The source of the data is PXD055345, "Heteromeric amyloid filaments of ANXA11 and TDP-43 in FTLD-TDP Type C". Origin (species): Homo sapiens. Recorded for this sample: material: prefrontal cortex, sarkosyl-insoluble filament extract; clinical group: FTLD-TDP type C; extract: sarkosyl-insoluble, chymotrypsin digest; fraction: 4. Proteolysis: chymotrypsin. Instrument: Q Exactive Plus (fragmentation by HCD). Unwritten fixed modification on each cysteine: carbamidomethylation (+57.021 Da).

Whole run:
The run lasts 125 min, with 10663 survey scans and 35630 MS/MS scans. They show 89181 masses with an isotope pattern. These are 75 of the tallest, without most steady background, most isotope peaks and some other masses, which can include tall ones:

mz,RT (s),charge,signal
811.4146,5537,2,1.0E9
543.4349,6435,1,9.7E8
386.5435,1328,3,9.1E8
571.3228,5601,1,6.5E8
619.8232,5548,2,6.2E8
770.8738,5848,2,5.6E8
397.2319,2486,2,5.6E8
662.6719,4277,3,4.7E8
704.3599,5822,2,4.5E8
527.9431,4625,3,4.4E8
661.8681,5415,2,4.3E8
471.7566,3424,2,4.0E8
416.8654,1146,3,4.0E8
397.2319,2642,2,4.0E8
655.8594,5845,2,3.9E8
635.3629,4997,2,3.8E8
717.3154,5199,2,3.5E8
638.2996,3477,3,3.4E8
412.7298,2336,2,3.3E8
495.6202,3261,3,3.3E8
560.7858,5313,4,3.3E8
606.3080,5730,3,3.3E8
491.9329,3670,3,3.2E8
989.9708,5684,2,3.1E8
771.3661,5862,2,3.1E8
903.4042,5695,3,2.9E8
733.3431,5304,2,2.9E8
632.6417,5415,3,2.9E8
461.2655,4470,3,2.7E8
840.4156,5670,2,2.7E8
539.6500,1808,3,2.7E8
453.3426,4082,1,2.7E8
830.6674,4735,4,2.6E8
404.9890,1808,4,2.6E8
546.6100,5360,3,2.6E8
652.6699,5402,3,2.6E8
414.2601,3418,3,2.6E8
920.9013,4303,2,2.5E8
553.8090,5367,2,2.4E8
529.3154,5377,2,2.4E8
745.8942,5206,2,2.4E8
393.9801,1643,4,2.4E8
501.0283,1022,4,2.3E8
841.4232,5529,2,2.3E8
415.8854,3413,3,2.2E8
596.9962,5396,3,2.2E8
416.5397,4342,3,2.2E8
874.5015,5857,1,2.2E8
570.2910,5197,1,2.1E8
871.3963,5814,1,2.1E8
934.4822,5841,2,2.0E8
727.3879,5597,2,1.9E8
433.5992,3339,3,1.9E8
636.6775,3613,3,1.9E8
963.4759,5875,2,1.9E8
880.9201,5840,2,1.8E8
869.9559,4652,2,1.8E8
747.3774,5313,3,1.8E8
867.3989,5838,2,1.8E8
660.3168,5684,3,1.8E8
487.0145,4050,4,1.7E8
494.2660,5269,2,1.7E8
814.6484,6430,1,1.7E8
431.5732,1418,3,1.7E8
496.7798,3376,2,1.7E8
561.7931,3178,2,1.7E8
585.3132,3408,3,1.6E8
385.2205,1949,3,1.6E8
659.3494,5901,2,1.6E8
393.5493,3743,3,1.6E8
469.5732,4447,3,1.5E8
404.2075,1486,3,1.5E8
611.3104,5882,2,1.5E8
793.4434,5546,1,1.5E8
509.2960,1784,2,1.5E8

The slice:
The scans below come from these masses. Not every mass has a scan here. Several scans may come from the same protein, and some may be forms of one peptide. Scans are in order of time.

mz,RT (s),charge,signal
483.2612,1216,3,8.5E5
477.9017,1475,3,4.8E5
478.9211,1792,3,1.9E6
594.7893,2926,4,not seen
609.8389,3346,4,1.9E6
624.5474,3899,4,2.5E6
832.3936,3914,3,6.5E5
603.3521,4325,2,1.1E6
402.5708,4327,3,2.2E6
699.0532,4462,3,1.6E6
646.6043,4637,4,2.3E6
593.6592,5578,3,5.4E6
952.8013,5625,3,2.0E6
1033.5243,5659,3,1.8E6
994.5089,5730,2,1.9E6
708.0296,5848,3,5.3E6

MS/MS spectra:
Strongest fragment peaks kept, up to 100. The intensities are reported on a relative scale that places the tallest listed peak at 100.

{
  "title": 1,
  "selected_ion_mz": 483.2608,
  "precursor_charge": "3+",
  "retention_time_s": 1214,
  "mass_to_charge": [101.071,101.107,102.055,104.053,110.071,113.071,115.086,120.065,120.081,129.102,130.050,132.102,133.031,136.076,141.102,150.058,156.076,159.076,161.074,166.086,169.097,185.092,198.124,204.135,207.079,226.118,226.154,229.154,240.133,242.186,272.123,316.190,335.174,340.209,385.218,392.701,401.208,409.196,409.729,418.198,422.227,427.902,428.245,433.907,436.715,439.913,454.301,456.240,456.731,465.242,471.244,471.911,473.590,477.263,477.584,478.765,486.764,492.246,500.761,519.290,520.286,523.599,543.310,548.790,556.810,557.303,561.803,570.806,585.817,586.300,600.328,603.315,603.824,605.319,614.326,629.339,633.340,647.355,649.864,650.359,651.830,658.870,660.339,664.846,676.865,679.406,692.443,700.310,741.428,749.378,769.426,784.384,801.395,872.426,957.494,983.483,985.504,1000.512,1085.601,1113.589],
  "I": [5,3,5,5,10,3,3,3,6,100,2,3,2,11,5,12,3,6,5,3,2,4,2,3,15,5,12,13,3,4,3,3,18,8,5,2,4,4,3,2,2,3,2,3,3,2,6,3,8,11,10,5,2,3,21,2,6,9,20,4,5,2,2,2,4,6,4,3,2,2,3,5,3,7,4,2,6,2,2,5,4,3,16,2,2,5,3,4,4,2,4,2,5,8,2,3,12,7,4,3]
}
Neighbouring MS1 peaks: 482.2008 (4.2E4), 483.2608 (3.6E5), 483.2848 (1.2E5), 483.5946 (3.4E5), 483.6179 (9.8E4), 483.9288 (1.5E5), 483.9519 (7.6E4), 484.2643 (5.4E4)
Interpretation: KNTRETAQAIKGM
Assignment confidence: very strong
Protein: Large ribosomal subunit protein uL22 (RPL17, P18621)
Annotated peaks: {"477.58": "p-NH3+++", "500.76": "b9++", "335.17": "y3", "660.34": "y12++", "207.08": "y2", "150.06": "y1", "465.24": "b8++", "492.25": "b9-NH3++", "456.73": "b8-NH3++", "1000.51": "b9", "557.30": "b10++", "226.12": "b2-NH3", "102.06": "immonium E", "603.32": "y11++", "104.05": "immonium M", "101.07": "immonium Q", "1085.60": "a10", "519.29": "y5", "651.83": "y12-NH3++", "401.21": "b7++", "477.26": "p-H2O+++", "113.07": "b2-H2O++", "101.11": "a1", "456.24": "b8-H2O++", "1113.59": "b10", "983.48": "b9-NH3", "647.36": "y6", "784.38": "b7-NH3", "548.79": "b10-NH3++", "629.34": "b5", "392.70": "b7-NH3++", "649.86": "b12++"}

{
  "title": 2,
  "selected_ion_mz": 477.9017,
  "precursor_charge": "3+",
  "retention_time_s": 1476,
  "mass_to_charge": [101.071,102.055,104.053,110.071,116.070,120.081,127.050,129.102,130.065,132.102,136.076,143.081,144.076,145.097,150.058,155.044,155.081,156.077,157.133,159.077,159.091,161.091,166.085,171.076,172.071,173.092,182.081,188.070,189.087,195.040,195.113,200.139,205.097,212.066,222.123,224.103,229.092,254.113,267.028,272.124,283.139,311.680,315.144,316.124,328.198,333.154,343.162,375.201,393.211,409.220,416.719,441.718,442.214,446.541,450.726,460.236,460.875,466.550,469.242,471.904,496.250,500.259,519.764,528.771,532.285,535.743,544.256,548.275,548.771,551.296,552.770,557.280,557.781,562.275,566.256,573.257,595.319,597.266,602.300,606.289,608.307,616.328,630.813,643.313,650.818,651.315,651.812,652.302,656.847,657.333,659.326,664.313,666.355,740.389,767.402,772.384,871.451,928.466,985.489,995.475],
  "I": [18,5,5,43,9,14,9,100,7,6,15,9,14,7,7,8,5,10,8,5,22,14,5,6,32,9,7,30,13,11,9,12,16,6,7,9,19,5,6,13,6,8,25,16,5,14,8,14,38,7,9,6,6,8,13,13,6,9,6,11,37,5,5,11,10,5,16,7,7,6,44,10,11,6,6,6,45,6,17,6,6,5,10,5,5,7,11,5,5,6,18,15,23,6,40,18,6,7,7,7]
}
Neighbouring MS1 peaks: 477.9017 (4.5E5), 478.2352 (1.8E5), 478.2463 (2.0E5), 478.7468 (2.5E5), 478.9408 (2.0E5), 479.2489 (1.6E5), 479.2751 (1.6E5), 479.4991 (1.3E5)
Interpretation: NGGVGRCAQAKQW
Assignment confidence: very strong
Protein: Large ribosomal subunit protein uL22 (RPL17, P18621)
Annotated peaks: {"552.77": "y9++", "172.07": "b2", "315.14": "y2-H2O", "159.09": "immonium W", "229.09": "b3", "659.33": "y12++", "101.07": "immonium Q", "602.30": "y10++", "544.26": "y9-NH3++", "205.10": "y1", "316.12": "y2-NH3", "333.15": "y2", "144.08": "a2", "532.29": "y4", "630.81": "y11++", "155.04": "b2-NH3", "651.32": "y12-NH3++ M+1", "212.07": "b3-NH3", "643.31": "y5-NH3", "328.20": "internal QAK", "650.82": "y12-NH3++"}
Probably co-isolated: STTAVSARY (2+), giving y1 182.08, b2 189.09, y3 409.22, b5 460.24, y4 496.25, y5 595.32, y6 666.36, y7 767.40

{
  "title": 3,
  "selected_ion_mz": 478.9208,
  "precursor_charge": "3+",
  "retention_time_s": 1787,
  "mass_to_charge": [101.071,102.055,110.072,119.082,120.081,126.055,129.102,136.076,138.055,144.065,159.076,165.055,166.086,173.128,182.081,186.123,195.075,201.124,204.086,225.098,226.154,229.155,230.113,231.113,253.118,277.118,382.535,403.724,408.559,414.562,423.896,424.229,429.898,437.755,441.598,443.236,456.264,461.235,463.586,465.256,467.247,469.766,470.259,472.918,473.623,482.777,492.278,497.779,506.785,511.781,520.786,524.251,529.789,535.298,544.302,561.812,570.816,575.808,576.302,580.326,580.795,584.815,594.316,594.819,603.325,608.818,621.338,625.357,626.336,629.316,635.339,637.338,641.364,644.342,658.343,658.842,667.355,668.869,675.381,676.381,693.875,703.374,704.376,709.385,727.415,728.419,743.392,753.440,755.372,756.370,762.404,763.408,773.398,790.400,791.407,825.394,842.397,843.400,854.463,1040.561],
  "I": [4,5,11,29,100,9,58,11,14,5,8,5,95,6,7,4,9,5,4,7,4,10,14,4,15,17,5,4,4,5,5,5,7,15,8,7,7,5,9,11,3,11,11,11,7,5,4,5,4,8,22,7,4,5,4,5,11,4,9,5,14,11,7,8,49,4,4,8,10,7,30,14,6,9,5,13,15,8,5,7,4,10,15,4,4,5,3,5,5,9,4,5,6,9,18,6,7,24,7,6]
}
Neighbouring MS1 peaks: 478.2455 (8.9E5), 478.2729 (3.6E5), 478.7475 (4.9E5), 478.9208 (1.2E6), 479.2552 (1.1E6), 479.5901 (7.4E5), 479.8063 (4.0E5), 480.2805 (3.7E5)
Interpretation: TQGRWPKKSAEF
Assignment confidence: very strong
Protein: Large ribosomal subunit protein uL22 (RPL17, P18621)
Annotated peaks: {"120.08": "immonium F", "166.09": "y1", "603.33": "y10++", "635.34": "b11++", "277.12": "y2-H2O", "667.36": "y11++", "230.11": "b2", "658.84": "y11-NH3++", "472.92": "p-H2O+++", "570.82": "b10++", "626.34": "b11-H2O++", "594.82": "y10-H2O++ M+1", "629.32": "b5", "594.32": "y10-H2O++", "443.24": "b4", "854.46": "b7", "641.36": "internal PKKSAE", "482.78": "b8-H2O++", "561.81": "b10-H2O++", "102.06": "immonium E", "535.30": "b9++", "658.34": "y11-H2O++", "101.07": "immonium Q", "709.39": "y6", "403.72": "y7++"}
Probably co-isolated: ISTRSSASF (2+), giving b2 201.12, y2 253.12, b7 703.37, y7 755.37, b8 790.40, y8 842.40

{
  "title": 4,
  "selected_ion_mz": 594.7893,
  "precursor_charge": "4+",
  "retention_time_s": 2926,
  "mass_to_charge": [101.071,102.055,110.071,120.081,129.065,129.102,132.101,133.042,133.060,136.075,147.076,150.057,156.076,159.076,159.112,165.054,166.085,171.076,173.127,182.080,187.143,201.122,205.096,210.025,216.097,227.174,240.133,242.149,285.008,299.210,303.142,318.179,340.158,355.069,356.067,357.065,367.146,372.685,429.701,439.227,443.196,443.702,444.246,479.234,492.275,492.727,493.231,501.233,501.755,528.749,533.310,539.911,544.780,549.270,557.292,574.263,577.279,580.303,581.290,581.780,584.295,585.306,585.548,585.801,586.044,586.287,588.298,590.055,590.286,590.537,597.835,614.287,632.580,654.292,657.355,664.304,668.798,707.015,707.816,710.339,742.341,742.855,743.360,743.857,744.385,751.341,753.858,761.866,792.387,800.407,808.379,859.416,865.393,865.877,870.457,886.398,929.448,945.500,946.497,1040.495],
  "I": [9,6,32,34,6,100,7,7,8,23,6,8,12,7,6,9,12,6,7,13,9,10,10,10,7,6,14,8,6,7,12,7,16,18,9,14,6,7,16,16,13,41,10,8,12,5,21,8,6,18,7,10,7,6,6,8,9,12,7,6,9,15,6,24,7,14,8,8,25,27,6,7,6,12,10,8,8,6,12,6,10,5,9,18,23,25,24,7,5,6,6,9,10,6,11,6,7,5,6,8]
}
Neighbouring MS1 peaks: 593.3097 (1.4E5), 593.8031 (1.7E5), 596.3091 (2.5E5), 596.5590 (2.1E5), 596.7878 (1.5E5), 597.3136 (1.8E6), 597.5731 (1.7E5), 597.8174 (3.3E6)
Interpretation: EKNFKDISSCSQGIKHVDHF
Assignment confidence: very strong
Protein: TBC1 domain family member 4 (TBC1D4, O60343)
Annotated peaks: {"120.08": "immonium F", "110.07": "immonium H", "590.54": "p-NH3++++", "590.29": "p-H2O++++", "751.34": "y13++", "439.23": "y7-H2O++", "240.13": "b2-H2O", "166.09": "y1", "303.14": "y2", "707.82": "y12++", "654.29": "y5", "865.39": "y15++", "444.25": "internal KDIS", "742.34": "y13-H2O++", "577.28": "y15+++", "584.30": "y10++", "101.07": "immonium Q", "501.23": "y13+++", "664.30": "y11++", "372.69": "b6-H2O++", "133.04": "immonium C(cam)", "929.45": "y16++", "707.02": "y18+++", "102.06": "a1"}

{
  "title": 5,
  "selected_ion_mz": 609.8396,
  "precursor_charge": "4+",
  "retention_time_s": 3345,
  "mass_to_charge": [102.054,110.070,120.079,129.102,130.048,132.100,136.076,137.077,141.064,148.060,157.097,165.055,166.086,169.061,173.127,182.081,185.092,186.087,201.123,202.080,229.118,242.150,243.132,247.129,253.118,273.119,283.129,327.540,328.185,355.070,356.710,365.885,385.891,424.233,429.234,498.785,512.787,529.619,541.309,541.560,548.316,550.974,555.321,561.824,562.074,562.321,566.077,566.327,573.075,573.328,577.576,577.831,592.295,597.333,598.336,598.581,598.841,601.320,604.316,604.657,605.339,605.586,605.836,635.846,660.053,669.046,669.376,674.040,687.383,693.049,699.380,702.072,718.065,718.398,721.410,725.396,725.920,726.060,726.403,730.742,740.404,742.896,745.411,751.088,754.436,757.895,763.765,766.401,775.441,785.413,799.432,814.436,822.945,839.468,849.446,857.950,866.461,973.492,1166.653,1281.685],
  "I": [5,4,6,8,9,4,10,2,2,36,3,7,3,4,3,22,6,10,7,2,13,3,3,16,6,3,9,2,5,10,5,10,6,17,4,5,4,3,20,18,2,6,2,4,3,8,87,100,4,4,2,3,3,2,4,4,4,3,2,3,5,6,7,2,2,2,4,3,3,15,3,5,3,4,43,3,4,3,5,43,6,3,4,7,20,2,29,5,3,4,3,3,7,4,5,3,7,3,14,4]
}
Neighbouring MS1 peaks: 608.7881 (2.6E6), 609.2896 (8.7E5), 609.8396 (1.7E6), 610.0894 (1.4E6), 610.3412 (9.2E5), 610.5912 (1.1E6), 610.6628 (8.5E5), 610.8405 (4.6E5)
Interpretation: GQVERAVVIVDDRGRPSGKGIVE
Assignment confidence: very strong
Protein: Non-POU domain-containing octamer-binding protein (NONO, Q15233)
Annotated peaks: {"730.74": "b21+++", "148.06": "y1", "763.77": "b22+++", "424.23": "y12+++", "247.13": "y2", "693.05": "b20+++", "1166.65": "b11", "229.12": "y2-H2O", "186.09": "b2", "130.05": "y1-H2O", "751.09": "y21+++", "605.84": "p-NH3++++ M+1", "550.97": "b15+++", "605.59": "p-NH3++++", "185.09": "internal PS", "740.40": "b7", "385.89": "y11+++", "328.19": "internal IVD", "605.34": "p-H2O++++", "102.05": "immonium E", "1281.69": "b12", "718.40": "y20+++ M+1", "839.47": "b8", "169.06": "b2-NH3", "157.10": "internal PS-CO", "742.90": "y14++", "718.07": "y20+++", "674.04": "b19+++", "799.43": "y15++", "635.85": "y12++"}

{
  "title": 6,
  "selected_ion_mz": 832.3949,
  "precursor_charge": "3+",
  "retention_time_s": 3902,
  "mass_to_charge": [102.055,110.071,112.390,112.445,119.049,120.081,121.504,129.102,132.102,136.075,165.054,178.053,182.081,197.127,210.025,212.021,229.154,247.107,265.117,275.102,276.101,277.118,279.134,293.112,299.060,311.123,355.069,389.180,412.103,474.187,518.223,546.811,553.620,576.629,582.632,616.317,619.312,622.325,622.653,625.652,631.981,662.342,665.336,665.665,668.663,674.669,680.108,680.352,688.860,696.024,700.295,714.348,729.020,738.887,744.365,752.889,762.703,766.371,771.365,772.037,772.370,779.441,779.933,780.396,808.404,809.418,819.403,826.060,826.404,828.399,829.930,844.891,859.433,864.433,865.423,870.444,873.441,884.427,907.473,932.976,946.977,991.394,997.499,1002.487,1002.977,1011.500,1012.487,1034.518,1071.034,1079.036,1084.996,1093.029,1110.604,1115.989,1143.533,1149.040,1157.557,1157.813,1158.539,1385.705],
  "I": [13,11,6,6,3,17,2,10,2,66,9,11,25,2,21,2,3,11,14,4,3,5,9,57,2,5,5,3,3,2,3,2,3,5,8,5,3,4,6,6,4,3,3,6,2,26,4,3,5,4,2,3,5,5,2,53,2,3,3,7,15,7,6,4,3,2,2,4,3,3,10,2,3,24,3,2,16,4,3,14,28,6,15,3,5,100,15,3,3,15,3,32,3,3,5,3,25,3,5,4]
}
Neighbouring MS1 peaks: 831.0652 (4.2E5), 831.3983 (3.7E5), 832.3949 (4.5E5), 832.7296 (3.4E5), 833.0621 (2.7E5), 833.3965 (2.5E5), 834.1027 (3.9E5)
Interpretation: HKEREQPPRFAQPGSFEYEY
Assignment confidence: very strong
Protein: Non-POU domain-containing octamer-binding protein (NONO, Q15233)
Annotated peaks: {"1011.50": "b17++", "136.08": "immonium Y", "293.11": "y2-H2O", "752.89": "b12++", "1093.03": "b18++", "946.98": "b16++", "182.08": "y1", "1157.56": "b19++", "864.43": "b15-H2O++", "120.08": "immonium F", "873.44": "b15++", "102.06": "immonium E", "110.07": "immonium H", "829.93": "b14++", "991.39": "y8", "1002.98": "b17-NH3++", "311.12": "y2", "277.12": "internal FE", "688.86": "b11++", "518.22": "internal PGSFE", "389.18": "internal PGSF", "1002.49": "b17-H2O++", "662.34": "b5-H2O", "680.35": "b5", "1149.04": "b19-NH3++", "808.40": "b6", "474.19": "y3"}

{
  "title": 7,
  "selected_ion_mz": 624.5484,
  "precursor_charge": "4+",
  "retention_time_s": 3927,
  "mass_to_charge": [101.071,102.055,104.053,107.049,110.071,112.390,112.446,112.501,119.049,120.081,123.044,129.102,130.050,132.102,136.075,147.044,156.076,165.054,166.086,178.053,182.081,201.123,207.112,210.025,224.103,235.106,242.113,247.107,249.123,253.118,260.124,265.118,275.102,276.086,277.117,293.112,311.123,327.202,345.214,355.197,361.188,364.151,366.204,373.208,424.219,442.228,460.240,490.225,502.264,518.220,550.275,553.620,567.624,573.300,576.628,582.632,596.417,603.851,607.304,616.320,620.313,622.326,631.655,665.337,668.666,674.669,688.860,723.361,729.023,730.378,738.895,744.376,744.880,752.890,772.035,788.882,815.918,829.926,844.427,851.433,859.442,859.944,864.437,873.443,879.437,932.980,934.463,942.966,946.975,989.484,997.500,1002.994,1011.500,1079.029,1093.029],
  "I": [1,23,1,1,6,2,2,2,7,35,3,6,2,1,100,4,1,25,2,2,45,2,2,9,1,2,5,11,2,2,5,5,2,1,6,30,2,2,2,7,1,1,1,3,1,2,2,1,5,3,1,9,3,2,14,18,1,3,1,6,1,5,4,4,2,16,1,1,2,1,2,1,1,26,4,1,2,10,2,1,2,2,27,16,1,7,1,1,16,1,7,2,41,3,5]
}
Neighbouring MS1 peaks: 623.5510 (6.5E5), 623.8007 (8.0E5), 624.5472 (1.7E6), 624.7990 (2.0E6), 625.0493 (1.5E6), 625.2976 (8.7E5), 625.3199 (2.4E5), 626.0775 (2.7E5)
The same neutral mass as scan 6, at another charge and at about the same time. The peaks in common include scan 6's b12++, b14++, b15++, b16++, b17++, b18++, y1 and y2.
Interpretation: HKEREQPPRFAQPGSFEYEY
Assignment confidence: strong
Protein: Non-POU domain-containing octamer-binding protein (NONO, Q15233)
Annotated peaks: {"136.08": "immonium Y", "182.08": "y1", "1011.50": "b17++", "120.08": "immonium F", "293.11": "y2-H2O", "864.44": "b15-H2O++", "752.89": "b12++", "102.06": "immonium E", "582.63": "b15+++", "873.44": "b15++", "674.67": "b17+++", "946.98": "b16++", "829.93": "b14++", "553.62": "b14+++", "110.07": "immonium H", "277.12": "internal FE", "242.11": "internal PGS", "502.26": "b12+++", "1093.03": "b18++", "631.66": "b16+++", "772.04": "b19+++", "518.22": "internal PGSFE", "311.12": "y2", "1002.99": "b17-NH3++", "235.11": "internal SF", "729.02": "b18+++", "207.11": "internal SF-CO", "249.12": "internal FE-CO", "364.15": "internal SFE", "688.86": "b11++", "101.07": "immonium Q", "744.88": "b12-NH3++ M+1", "224.10": "internal PGS-H2O", "744.38": "b12-NH3++"}

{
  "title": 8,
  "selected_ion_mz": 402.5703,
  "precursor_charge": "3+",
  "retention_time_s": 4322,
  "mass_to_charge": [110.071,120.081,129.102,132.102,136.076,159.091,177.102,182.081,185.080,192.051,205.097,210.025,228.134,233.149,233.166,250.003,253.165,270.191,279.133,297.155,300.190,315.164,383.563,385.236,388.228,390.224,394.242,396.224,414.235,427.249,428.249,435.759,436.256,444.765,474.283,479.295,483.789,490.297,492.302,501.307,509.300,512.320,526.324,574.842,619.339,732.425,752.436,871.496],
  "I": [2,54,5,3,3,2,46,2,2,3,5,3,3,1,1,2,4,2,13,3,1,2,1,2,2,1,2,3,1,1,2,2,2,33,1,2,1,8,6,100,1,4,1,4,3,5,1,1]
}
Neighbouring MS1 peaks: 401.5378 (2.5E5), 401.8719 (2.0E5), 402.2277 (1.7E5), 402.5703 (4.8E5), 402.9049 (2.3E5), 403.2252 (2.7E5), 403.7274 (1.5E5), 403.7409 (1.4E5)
Interpretation: GFIRLETRTL
Assignment confidence: very strong
Protein: Non-POU domain-containing octamer-binding protein (NONO, Q15233)
Annotated peaks: {"501.31": "y8++", "120.08": "immonium F", "177.10": "a2", "444.77": "y7++", "490.30": "y4", "492.30": "y8-H2O++", "732.43": "y6", "205.10": "b2", "574.84": "y9++", "512.32": "internal IRLE", "619.34": "y5", "132.10": "y1", "270.19": "internal IR", "436.26": "y7-NH3++", "435.76": "y7-H2O++", "871.50": "y7-NH3", "233.15": "y2", "383.56": "y9+++", "474.28": "b4"}

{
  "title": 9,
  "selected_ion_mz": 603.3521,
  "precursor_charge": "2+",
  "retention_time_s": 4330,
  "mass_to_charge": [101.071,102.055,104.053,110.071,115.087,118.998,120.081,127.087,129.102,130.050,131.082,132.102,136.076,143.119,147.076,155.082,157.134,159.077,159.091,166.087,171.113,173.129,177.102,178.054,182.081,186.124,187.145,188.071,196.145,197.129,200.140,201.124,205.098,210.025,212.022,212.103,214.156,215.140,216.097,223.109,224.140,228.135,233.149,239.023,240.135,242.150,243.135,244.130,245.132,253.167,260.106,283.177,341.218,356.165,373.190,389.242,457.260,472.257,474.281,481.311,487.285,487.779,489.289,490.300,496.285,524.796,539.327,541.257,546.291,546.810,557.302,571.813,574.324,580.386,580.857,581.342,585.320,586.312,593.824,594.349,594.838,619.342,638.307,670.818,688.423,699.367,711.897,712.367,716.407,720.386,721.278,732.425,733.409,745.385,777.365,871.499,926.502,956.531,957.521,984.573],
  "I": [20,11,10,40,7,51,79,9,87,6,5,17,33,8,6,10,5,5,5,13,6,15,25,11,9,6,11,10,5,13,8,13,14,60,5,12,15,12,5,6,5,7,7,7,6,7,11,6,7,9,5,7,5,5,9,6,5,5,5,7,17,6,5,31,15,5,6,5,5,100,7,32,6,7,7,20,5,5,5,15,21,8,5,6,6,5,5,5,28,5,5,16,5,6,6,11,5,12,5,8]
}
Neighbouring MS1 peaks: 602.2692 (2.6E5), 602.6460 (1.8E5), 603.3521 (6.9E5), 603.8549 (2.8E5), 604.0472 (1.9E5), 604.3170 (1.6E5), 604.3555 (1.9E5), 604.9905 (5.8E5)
The same neutral mass as scan 8, in a different charge state and at about the same time. Shared peaks include that scan's b2, b4, y1, y2, y4, y5 and y6.
Interpretation: GFIRLETRTL
Assignment confidence: very strong
Protein: Non-POU domain-containing octamer-binding protein (NONO, Q15233)
Annotated peaks: {"120.08": "immonium F", "490.30": "y4", "716.41": "b6", "177.10": "a2", "594.84": "p-NH3++", "132.10": "y1", "487.29": "b8++", "732.43": "y6", "594.35": "p-H2O++", "205.10": "b2", "956.53": "b8-NH3", "215.14": "y2-H2O", "871.50": "y7-NH3", "102.06": "immonium E", "984.57": "y8-NH3", "619.34": "y5", "233.15": "y2", "474.28": "b4", "457.26": "b4-NH3"}

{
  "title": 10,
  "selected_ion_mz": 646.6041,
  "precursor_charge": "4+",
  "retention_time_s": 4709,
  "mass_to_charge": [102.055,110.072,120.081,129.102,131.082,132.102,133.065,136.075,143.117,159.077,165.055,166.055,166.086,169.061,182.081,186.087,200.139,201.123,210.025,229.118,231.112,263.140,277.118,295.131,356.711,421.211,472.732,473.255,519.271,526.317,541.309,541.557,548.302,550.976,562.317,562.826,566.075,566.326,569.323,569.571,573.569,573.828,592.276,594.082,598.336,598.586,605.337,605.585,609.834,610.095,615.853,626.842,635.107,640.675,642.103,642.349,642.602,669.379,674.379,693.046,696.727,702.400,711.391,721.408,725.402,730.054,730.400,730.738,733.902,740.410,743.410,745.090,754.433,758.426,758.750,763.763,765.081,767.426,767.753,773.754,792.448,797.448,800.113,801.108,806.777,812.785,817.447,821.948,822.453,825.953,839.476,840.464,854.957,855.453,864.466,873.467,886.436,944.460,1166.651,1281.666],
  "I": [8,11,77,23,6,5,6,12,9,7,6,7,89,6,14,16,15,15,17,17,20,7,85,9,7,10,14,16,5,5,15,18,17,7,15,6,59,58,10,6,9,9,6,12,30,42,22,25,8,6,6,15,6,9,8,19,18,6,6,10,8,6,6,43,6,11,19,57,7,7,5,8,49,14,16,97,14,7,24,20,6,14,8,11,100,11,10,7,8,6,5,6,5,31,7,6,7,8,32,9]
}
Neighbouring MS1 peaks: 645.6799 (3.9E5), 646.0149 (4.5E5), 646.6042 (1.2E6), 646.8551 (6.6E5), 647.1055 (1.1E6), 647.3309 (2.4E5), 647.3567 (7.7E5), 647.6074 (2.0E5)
Compared with scan 5, this peptide measures about 147.06 Da heavier. The peaks in common include that scan's b7, b8, b11, b12, b15+++, b20+++, b21+++ and b22+++. Moved by the same mass, divided by the ion's charge: scan 5's y12+++ to 473.26 (y13+++ here), y21+++ to 800.11 (y22+++ here).
Interpretation: GQVERAVVIVDDRGRPSGKGIVEF
Assignment confidence: very strong
Protein: Non-POU domain-containing octamer-binding protein (NONO, Q15233)
Annotated peaks: {"806.78": "b23+++", "763.76": "b22+++", "166.09": "y1", "277.12": "y2-H2O", "120.08": "immonium F", "730.74": "b21+++", "1166.65": "b11", "642.35": "p-NH3++++", "642.60": "p-NH3++++ M+1", "229.12": "internal VE", "186.09": "b2", "473.26": "y13+++", "201.12": "internal VE-CO", "817.45": "b15-NH3++", "693.05": "b20+++", "295.13": "y2", "1281.67": "b12", "642.10": "p-H2O++++", "102.06": "immonium E", "822.45": "b8-NH3", "800.11": "y22+++", "550.98": "b15+++", "740.41": "b7", "864.47": "y16-NH3++", "674.38": "y6-H2O", "169.06": "b2-NH3", "825.95": "b15++", "526.32": "b10++", "839.48": "b8"}

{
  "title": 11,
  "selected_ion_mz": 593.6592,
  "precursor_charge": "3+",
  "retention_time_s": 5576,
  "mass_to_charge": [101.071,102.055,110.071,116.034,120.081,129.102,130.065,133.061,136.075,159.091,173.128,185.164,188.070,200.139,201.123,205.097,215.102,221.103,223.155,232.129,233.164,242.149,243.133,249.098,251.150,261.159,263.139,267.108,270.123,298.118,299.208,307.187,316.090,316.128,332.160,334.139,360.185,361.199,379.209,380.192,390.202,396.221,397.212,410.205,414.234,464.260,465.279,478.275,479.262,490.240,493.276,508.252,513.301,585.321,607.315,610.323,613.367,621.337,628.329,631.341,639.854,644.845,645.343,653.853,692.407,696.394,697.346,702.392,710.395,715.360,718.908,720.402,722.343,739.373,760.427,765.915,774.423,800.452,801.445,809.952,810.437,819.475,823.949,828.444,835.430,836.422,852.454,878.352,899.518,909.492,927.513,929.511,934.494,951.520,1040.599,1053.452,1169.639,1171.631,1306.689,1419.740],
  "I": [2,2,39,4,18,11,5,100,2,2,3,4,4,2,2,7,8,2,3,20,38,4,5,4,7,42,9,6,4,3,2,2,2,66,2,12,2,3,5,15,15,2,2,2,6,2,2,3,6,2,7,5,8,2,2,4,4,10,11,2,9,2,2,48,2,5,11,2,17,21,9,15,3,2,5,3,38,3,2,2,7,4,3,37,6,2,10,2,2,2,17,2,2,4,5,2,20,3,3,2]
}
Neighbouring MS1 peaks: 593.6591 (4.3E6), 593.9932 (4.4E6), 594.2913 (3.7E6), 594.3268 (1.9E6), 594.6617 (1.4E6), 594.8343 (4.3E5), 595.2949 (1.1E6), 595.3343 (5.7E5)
Interpretation: KGLDVDSLVIEHIQVN
Assignment confidence: very strong
Protein: Large ribosomal subunit protein uL22 (RPL17, P18621)
Annotated peaks: {"133.06": "y1", "653.85": "b12++", "110.07": "immonium H", "774.42": "b14++", "828.44": "b8", "715.36": "b7", "232.13": "y2", "1169.64": "b11", "927.51": "b9", "710.40": "b13++", "380.19": "internal IEH", "697.35": "b7-H2O", "628.33": "b6", "852.45": "y7", "215.10": "y2-NH3", "513.30": "b5", "810.44": "b8-H2O", "493.28": "internal IEHI", "251.15": "internal HI", "267.11": "internal EH", "835.43": "y7-NH3", "414.23": "b4", "479.26": "internal VIEH", "243.13": "internal IE", "379.21": "internal HIQ", "1040.60": "b10", "508.25": "internal EHIQ", "242.15": "internal IQ", "610.32": "y5", "951.52": "y8", "116.03": "y1-NH3", "249.10": "internal EH-H2O", "800.45": "a8", "478.28": "internal HIQV", "223.16": "internal HI-CO", "173.13": "internal SL-CO", "722.34": "y6-NH3", "1306.69": "b12", "765.92": "b14-NH3++", "102.06": "immonium E", "299.21": "b3", "396.22": "b4-H2O", "739.37": "y6", "464.26": "b9++", "645.34": "b12-NH3++", "101.07": "immonium Q", "934.49": "y8-NH3", "201.12": "internal SL", "644.85": "b12-H2O++", "360.19": "y3", "585.32": "b11++", "899.52": "a9", "397.21": "b4-NH3"}

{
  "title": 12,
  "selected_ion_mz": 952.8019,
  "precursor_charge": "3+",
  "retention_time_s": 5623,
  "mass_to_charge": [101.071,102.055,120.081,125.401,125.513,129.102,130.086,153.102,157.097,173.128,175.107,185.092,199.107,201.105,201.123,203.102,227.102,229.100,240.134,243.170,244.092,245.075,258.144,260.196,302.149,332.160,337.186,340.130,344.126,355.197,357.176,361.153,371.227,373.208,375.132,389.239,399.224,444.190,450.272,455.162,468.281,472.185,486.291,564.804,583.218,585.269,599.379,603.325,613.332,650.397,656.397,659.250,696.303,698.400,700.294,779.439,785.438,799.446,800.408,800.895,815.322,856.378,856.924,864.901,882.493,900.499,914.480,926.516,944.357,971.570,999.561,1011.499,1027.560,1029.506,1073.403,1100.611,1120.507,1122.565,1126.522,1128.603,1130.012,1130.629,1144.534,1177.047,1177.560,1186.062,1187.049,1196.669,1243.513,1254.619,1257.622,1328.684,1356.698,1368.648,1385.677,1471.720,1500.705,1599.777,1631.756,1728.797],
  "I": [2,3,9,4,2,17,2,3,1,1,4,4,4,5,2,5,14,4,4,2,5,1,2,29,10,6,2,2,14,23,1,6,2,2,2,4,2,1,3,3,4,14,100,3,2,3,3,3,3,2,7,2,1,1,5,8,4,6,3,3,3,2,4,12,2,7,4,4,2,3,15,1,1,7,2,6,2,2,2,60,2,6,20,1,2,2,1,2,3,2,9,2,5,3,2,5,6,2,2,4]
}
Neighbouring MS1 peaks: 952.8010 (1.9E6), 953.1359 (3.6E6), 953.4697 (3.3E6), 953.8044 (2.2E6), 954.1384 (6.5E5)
Interpretation: TTFPRPVTVEPMDQLDDEEGLPEKL
Assignment confidence: very strong
Protein: Non-POU domain-containing octamer-binding protein (NONO, Q15233)
Annotated peaks: {"486.29": "y4", "1128.60": "b10", "260.20": "y2", "355.20": "internal PEK", "1144.53": "y10", "999.56": "b9", "472.19": "internal PMDQ", "344.13": "internal PMD", "227.10": "internal EP", "864.90": "y15++", "1257.62": "y11", "120.08": "immonium F", "656.40": "y6", "1029.51": "y9", "900.50": "b8", "1100.61": "a10", "1500.71": "y13", "799.45": "b7", "332.16": "b3-H2O", "203.10": "b2", "201.11": "internal PM-CO", "1471.72": "b13", "700.29": "internal PMDQLD", "1356.70": "b12", "244.09": "internal DQ", "389.24": "y3", "468.28": "y4-H2O", "229.10": "internal PM", "1728.80": "y15", "240.13": "internal EK-H2O", "785.44": "y7", "914.48": "y8", "199.11": "internal EP-CO", "175.11": "a2", "185.09": "b2-H2O", "585.27": "internal PMDQL", "603.33": "b5", "971.57": "a9", "599.38": "y5", "102.06": "immonium E", "564.80": "b10++", "613.33": "b11++", "1368.65": "y12-NH3", "243.17": "y2-NH3", "371.23": "y3-H2O", "1599.78": "b14", "1385.68": "y12", "201.12": "internal VT", "101.07": "immonium Q", "337.19": "internal PEK-H2O", "1186.06": "b21++", "1126.52": "y10-H2O", "650.40": "internal PRPVTV", "1631.76": "y14", "1120.51": "b20-H2O++", "375.13": "internal MDQ", "258.14": "internal EK", "357.18": "internal DQL", "173.13": "internal VT-CO", "1177.05": "b21-H2O++", "1011.50": "y9-H2O", "245.08": "internal DE"}

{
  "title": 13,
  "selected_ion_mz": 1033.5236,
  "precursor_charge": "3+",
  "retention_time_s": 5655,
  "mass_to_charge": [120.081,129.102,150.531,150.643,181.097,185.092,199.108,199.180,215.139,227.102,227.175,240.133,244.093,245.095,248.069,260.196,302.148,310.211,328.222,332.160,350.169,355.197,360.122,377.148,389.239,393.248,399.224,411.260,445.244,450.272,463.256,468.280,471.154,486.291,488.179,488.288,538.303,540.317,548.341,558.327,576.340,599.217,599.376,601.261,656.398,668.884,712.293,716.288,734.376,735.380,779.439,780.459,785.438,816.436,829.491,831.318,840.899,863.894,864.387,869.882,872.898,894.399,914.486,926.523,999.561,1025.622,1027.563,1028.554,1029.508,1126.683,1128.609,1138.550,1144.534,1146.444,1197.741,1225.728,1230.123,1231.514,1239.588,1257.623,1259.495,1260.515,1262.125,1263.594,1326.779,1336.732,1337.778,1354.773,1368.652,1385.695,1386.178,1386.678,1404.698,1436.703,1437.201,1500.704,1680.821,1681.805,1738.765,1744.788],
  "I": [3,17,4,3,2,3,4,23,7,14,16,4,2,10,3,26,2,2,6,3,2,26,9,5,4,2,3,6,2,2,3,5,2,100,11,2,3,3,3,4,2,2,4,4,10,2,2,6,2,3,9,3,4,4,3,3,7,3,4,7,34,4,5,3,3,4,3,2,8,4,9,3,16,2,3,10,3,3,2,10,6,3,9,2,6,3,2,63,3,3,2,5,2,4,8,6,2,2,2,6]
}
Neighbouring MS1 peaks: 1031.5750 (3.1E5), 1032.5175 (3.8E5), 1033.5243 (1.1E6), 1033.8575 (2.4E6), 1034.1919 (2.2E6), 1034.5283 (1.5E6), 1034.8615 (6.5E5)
Relative to scan 12, this peptide measures about 242.17 Da heavier. Shared peaks include scan 12's y5, y6, y7, y8, y9, y10, y11 and y13.
Interpretation: LLTTFPRPVTVEPM[+15.9949]DQLDDEEGLPEKL
Assignment confidence: very strong
Protein: Non-POU domain-containing octamer-binding protein (NONO, Q15233)
Annotated peaks: {"486.29": "y4", "1354.77": "b12", "872.90": "y15++", "260.20": "y2", "355.20": "internal PEK", "199.18": "a2", "1144.53": "y10", "227.18": "b2", "227.10": "internal EP", "488.18": "internal PM[+15.9949]DQ", "245.10": "internal PM[+15.9949]", "1225.73": "b11", "656.40": "y6", "1257.62": "y11", "1262.13": "y22++", "360.12": "internal PM[+15.9949]D", "1437.20": "y25++ M+1", "1029.51": "y9", "840.90": "y15-CH4SO++", "215.14": "internal LT", "1500.70": "y13", "1326.78": "a12", "1744.79": "y15", "411.26": "b4-H2O", "716.29": "internal PM[+15.9949]DQLD", "328.22": "b3", "1386.68": "y24++ M+1", "914.49": "y8", "468.28": "y4-H2O", "785.44": "y7", "199.11": "internal EP-CO", "389.24": "y3", "1436.70": "y25++", "599.38": "y5", "558.33": "b5-H2O", "1025.62": "b9", "601.26": "internal PM[+15.9949]DQL", "864.39": "y15-NH3++", "1197.74": "a11", "829.49": "b7", "120.08": "immonium F", "1230.12": "y22-CH4SO++", "332.16": "internal TTF-H2O", "463.26": "internal LTTF", "863.89": "y15-H2O++", "548.34": "a5", "1368.65": "y12-NH3", "310.21": "b3-H2O", "1386.18": "y24++", "350.17": "internal TTF", "576.34": "b5", "668.88": "b12-H2O++", "244.09": "internal DQ", "1404.70": "y25-CH4SO++"}

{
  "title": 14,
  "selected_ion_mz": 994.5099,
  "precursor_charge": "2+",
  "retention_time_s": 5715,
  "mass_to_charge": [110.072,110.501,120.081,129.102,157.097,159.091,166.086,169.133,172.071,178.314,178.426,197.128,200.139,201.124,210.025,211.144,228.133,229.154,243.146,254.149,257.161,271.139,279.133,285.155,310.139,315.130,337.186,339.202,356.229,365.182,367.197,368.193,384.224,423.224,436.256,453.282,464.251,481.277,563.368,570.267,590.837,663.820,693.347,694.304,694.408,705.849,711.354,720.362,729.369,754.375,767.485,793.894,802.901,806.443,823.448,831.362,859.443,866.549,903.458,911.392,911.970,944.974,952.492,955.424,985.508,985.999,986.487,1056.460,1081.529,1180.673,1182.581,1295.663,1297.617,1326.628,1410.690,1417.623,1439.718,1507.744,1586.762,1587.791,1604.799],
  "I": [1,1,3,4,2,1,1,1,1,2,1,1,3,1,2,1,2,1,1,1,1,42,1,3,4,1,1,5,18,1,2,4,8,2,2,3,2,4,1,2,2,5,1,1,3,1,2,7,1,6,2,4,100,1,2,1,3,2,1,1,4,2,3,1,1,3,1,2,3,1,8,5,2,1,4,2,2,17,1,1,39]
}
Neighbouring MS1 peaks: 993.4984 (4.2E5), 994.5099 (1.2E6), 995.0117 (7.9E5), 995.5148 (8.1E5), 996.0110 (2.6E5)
Interpretation: VGNLPPDITEEEMRKLF
Assignment confidence: very strong
Protein: Non-POU domain-containing octamer-binding protein (NONO, Q15233)
Annotated peaks: {"802.90": "y13++", "271.14": "b3", "1604.80": "y13", "356.23": "a4", "1507.74": "y12", "1182.58": "y9", "384.22": "b4", "754.38": "y12++", "1295.66": "y10", "310.14": "internal PPD", "793.89": "y13-H2O++", "481.28": "b5", "1410.69": "y11", "911.97": "b16++", "129.10": "a2", "285.16": "internal GNL", "453.28": "a5", "694.41": "y5", "200.14": "internal NL-CO", "859.44": "y14++", "120.08": "immonium F", "986.00": "p-NH3++", "1081.53": "y8", "952.49": "y7", "823.45": "y6", "423.22": "internal LPPD", "157.10": "b2", "228.13": "internal NL", "464.25": "b5-NH3", "944.97": "y16++", "367.20": "b4-NH3", "806.44": "b8", "166.09": "y1", "211.14": "internal LP", "705.85": "y11++", "172.07": "internal GN", "563.37": "y4", "243.15": "a3", "985.51": "p-H2O++", "903.46": "b16-NH3++"}

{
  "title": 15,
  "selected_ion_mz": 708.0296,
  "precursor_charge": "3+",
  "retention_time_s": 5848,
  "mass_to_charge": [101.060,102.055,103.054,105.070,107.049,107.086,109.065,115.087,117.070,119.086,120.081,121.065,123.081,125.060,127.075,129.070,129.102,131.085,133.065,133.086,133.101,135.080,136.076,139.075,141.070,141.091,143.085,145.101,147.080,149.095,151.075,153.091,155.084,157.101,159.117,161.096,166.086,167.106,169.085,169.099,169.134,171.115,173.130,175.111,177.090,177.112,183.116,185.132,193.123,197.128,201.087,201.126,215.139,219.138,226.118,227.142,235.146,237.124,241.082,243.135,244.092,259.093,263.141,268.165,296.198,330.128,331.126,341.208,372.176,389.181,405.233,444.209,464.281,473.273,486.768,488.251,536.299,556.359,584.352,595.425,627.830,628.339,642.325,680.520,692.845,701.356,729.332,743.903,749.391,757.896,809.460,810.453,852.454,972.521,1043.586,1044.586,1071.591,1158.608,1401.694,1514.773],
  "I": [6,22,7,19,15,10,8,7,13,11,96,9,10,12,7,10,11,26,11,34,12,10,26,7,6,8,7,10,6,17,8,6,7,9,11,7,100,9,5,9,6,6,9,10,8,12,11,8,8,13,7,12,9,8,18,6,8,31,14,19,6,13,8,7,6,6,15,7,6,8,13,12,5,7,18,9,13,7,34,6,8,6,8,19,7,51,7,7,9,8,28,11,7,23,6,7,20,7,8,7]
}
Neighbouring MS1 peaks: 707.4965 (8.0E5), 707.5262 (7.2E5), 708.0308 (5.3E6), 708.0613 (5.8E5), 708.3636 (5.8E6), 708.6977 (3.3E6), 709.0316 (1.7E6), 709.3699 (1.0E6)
Interpretation: TVRNLPQYVSNELLEEAF
Assignment confidence: very strong
Protein: Non-POU domain-containing octamer-binding protein (NONO, Q15233)
Annotated peaks: {"166.09": "y1", "120.08": "immonium F", "701.36": "b12++", "584.35": "b5", "237.12": "y2", "809.46": "b7", "136.08": "immonium Y", "972.52": "b8", "102.06": "immonium E", "1071.59": "b9", "243.14": "internal EL", "486.77": "b8++", "226.12": "internal PQ", "331.13": "internal SNE", "241.08": "internal EE-H2O", "259.09": "internal EE", "405.23": "b7++", "536.30": "b9++", "201.13": "b2", "444.21": "internal SNEL", "183.12": "b2-H2O", "488.25": "internal PQYV", "173.13": "a2", "749.39": "b13-NH3++", "215.14": "internal EL-CO", "757.90": "b13++", "627.83": "b11-H2O++", "263.14": "internal YV", "389.18": "internal PQY", "1401.69": "b12", "1514.77": "b13", "341.21": "b6++", "556.36": "a5", "692.85": "b12-NH3++", "201.09": "internal EA", "1158.61": "b10", "244.09": "internal NE", "372.18": "internal LEE", "330.13": "internal EEA"}

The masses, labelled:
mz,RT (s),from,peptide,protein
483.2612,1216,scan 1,KNTRETAQAIKGM,RPL17
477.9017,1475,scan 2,NGGVGRCAQAKQW,RPL17
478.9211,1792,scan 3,TQGRWPKKSAEF,RPL17
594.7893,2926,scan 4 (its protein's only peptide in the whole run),EKNFKDISSCSQGIKHVDHF,TBC1D4 (rests on one peptide)
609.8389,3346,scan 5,GQVERAVVIVDDRGRPSGKGIVE,NONO
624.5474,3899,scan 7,HKEREQPPRFAQPGSFEYEY,NONO
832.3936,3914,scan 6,HKEREQPPRFAQPGSFEYEY,NONO
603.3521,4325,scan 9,GFIRLETRTL,NONO
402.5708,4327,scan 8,GFIRLETRTL,NONO
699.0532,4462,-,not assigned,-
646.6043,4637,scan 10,GQVERAVVIVDDRGRPSGKGIVEF,NONO
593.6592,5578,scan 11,KGLDVDSLVIEHIQVN,RPL17
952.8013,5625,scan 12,TTFPRPVTVEPMDQLDDEEGLPEKL,NONO
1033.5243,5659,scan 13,LLTTFPRPVTVEPM[+15.9949]DQLDDEEGLPEKL,NONO
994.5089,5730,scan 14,VGNLPPDITEEEMRKLF,NONO
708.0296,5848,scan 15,TVRNLPQYVSNELLEEAF,NONO

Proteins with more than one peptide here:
- Scans 1, 2, 3 and 11: 4 peptides of Large ribosomal subunit protein uL22 (RPL17, P18621). These scans cover residues 27-39, 64-76, 79-90 and 105-120 of its 184 residues.
- Scans 5, 6, 7, 8, 9, 10, 12, 13, 14 and 15: 8 peptides of Non-POU domain-containing octamer-binding protein (NONO, Q15233). These scans cover residues 78-94, 112-121, 151-168, 172-195, 214-240 and 248-267 of its 471 residues.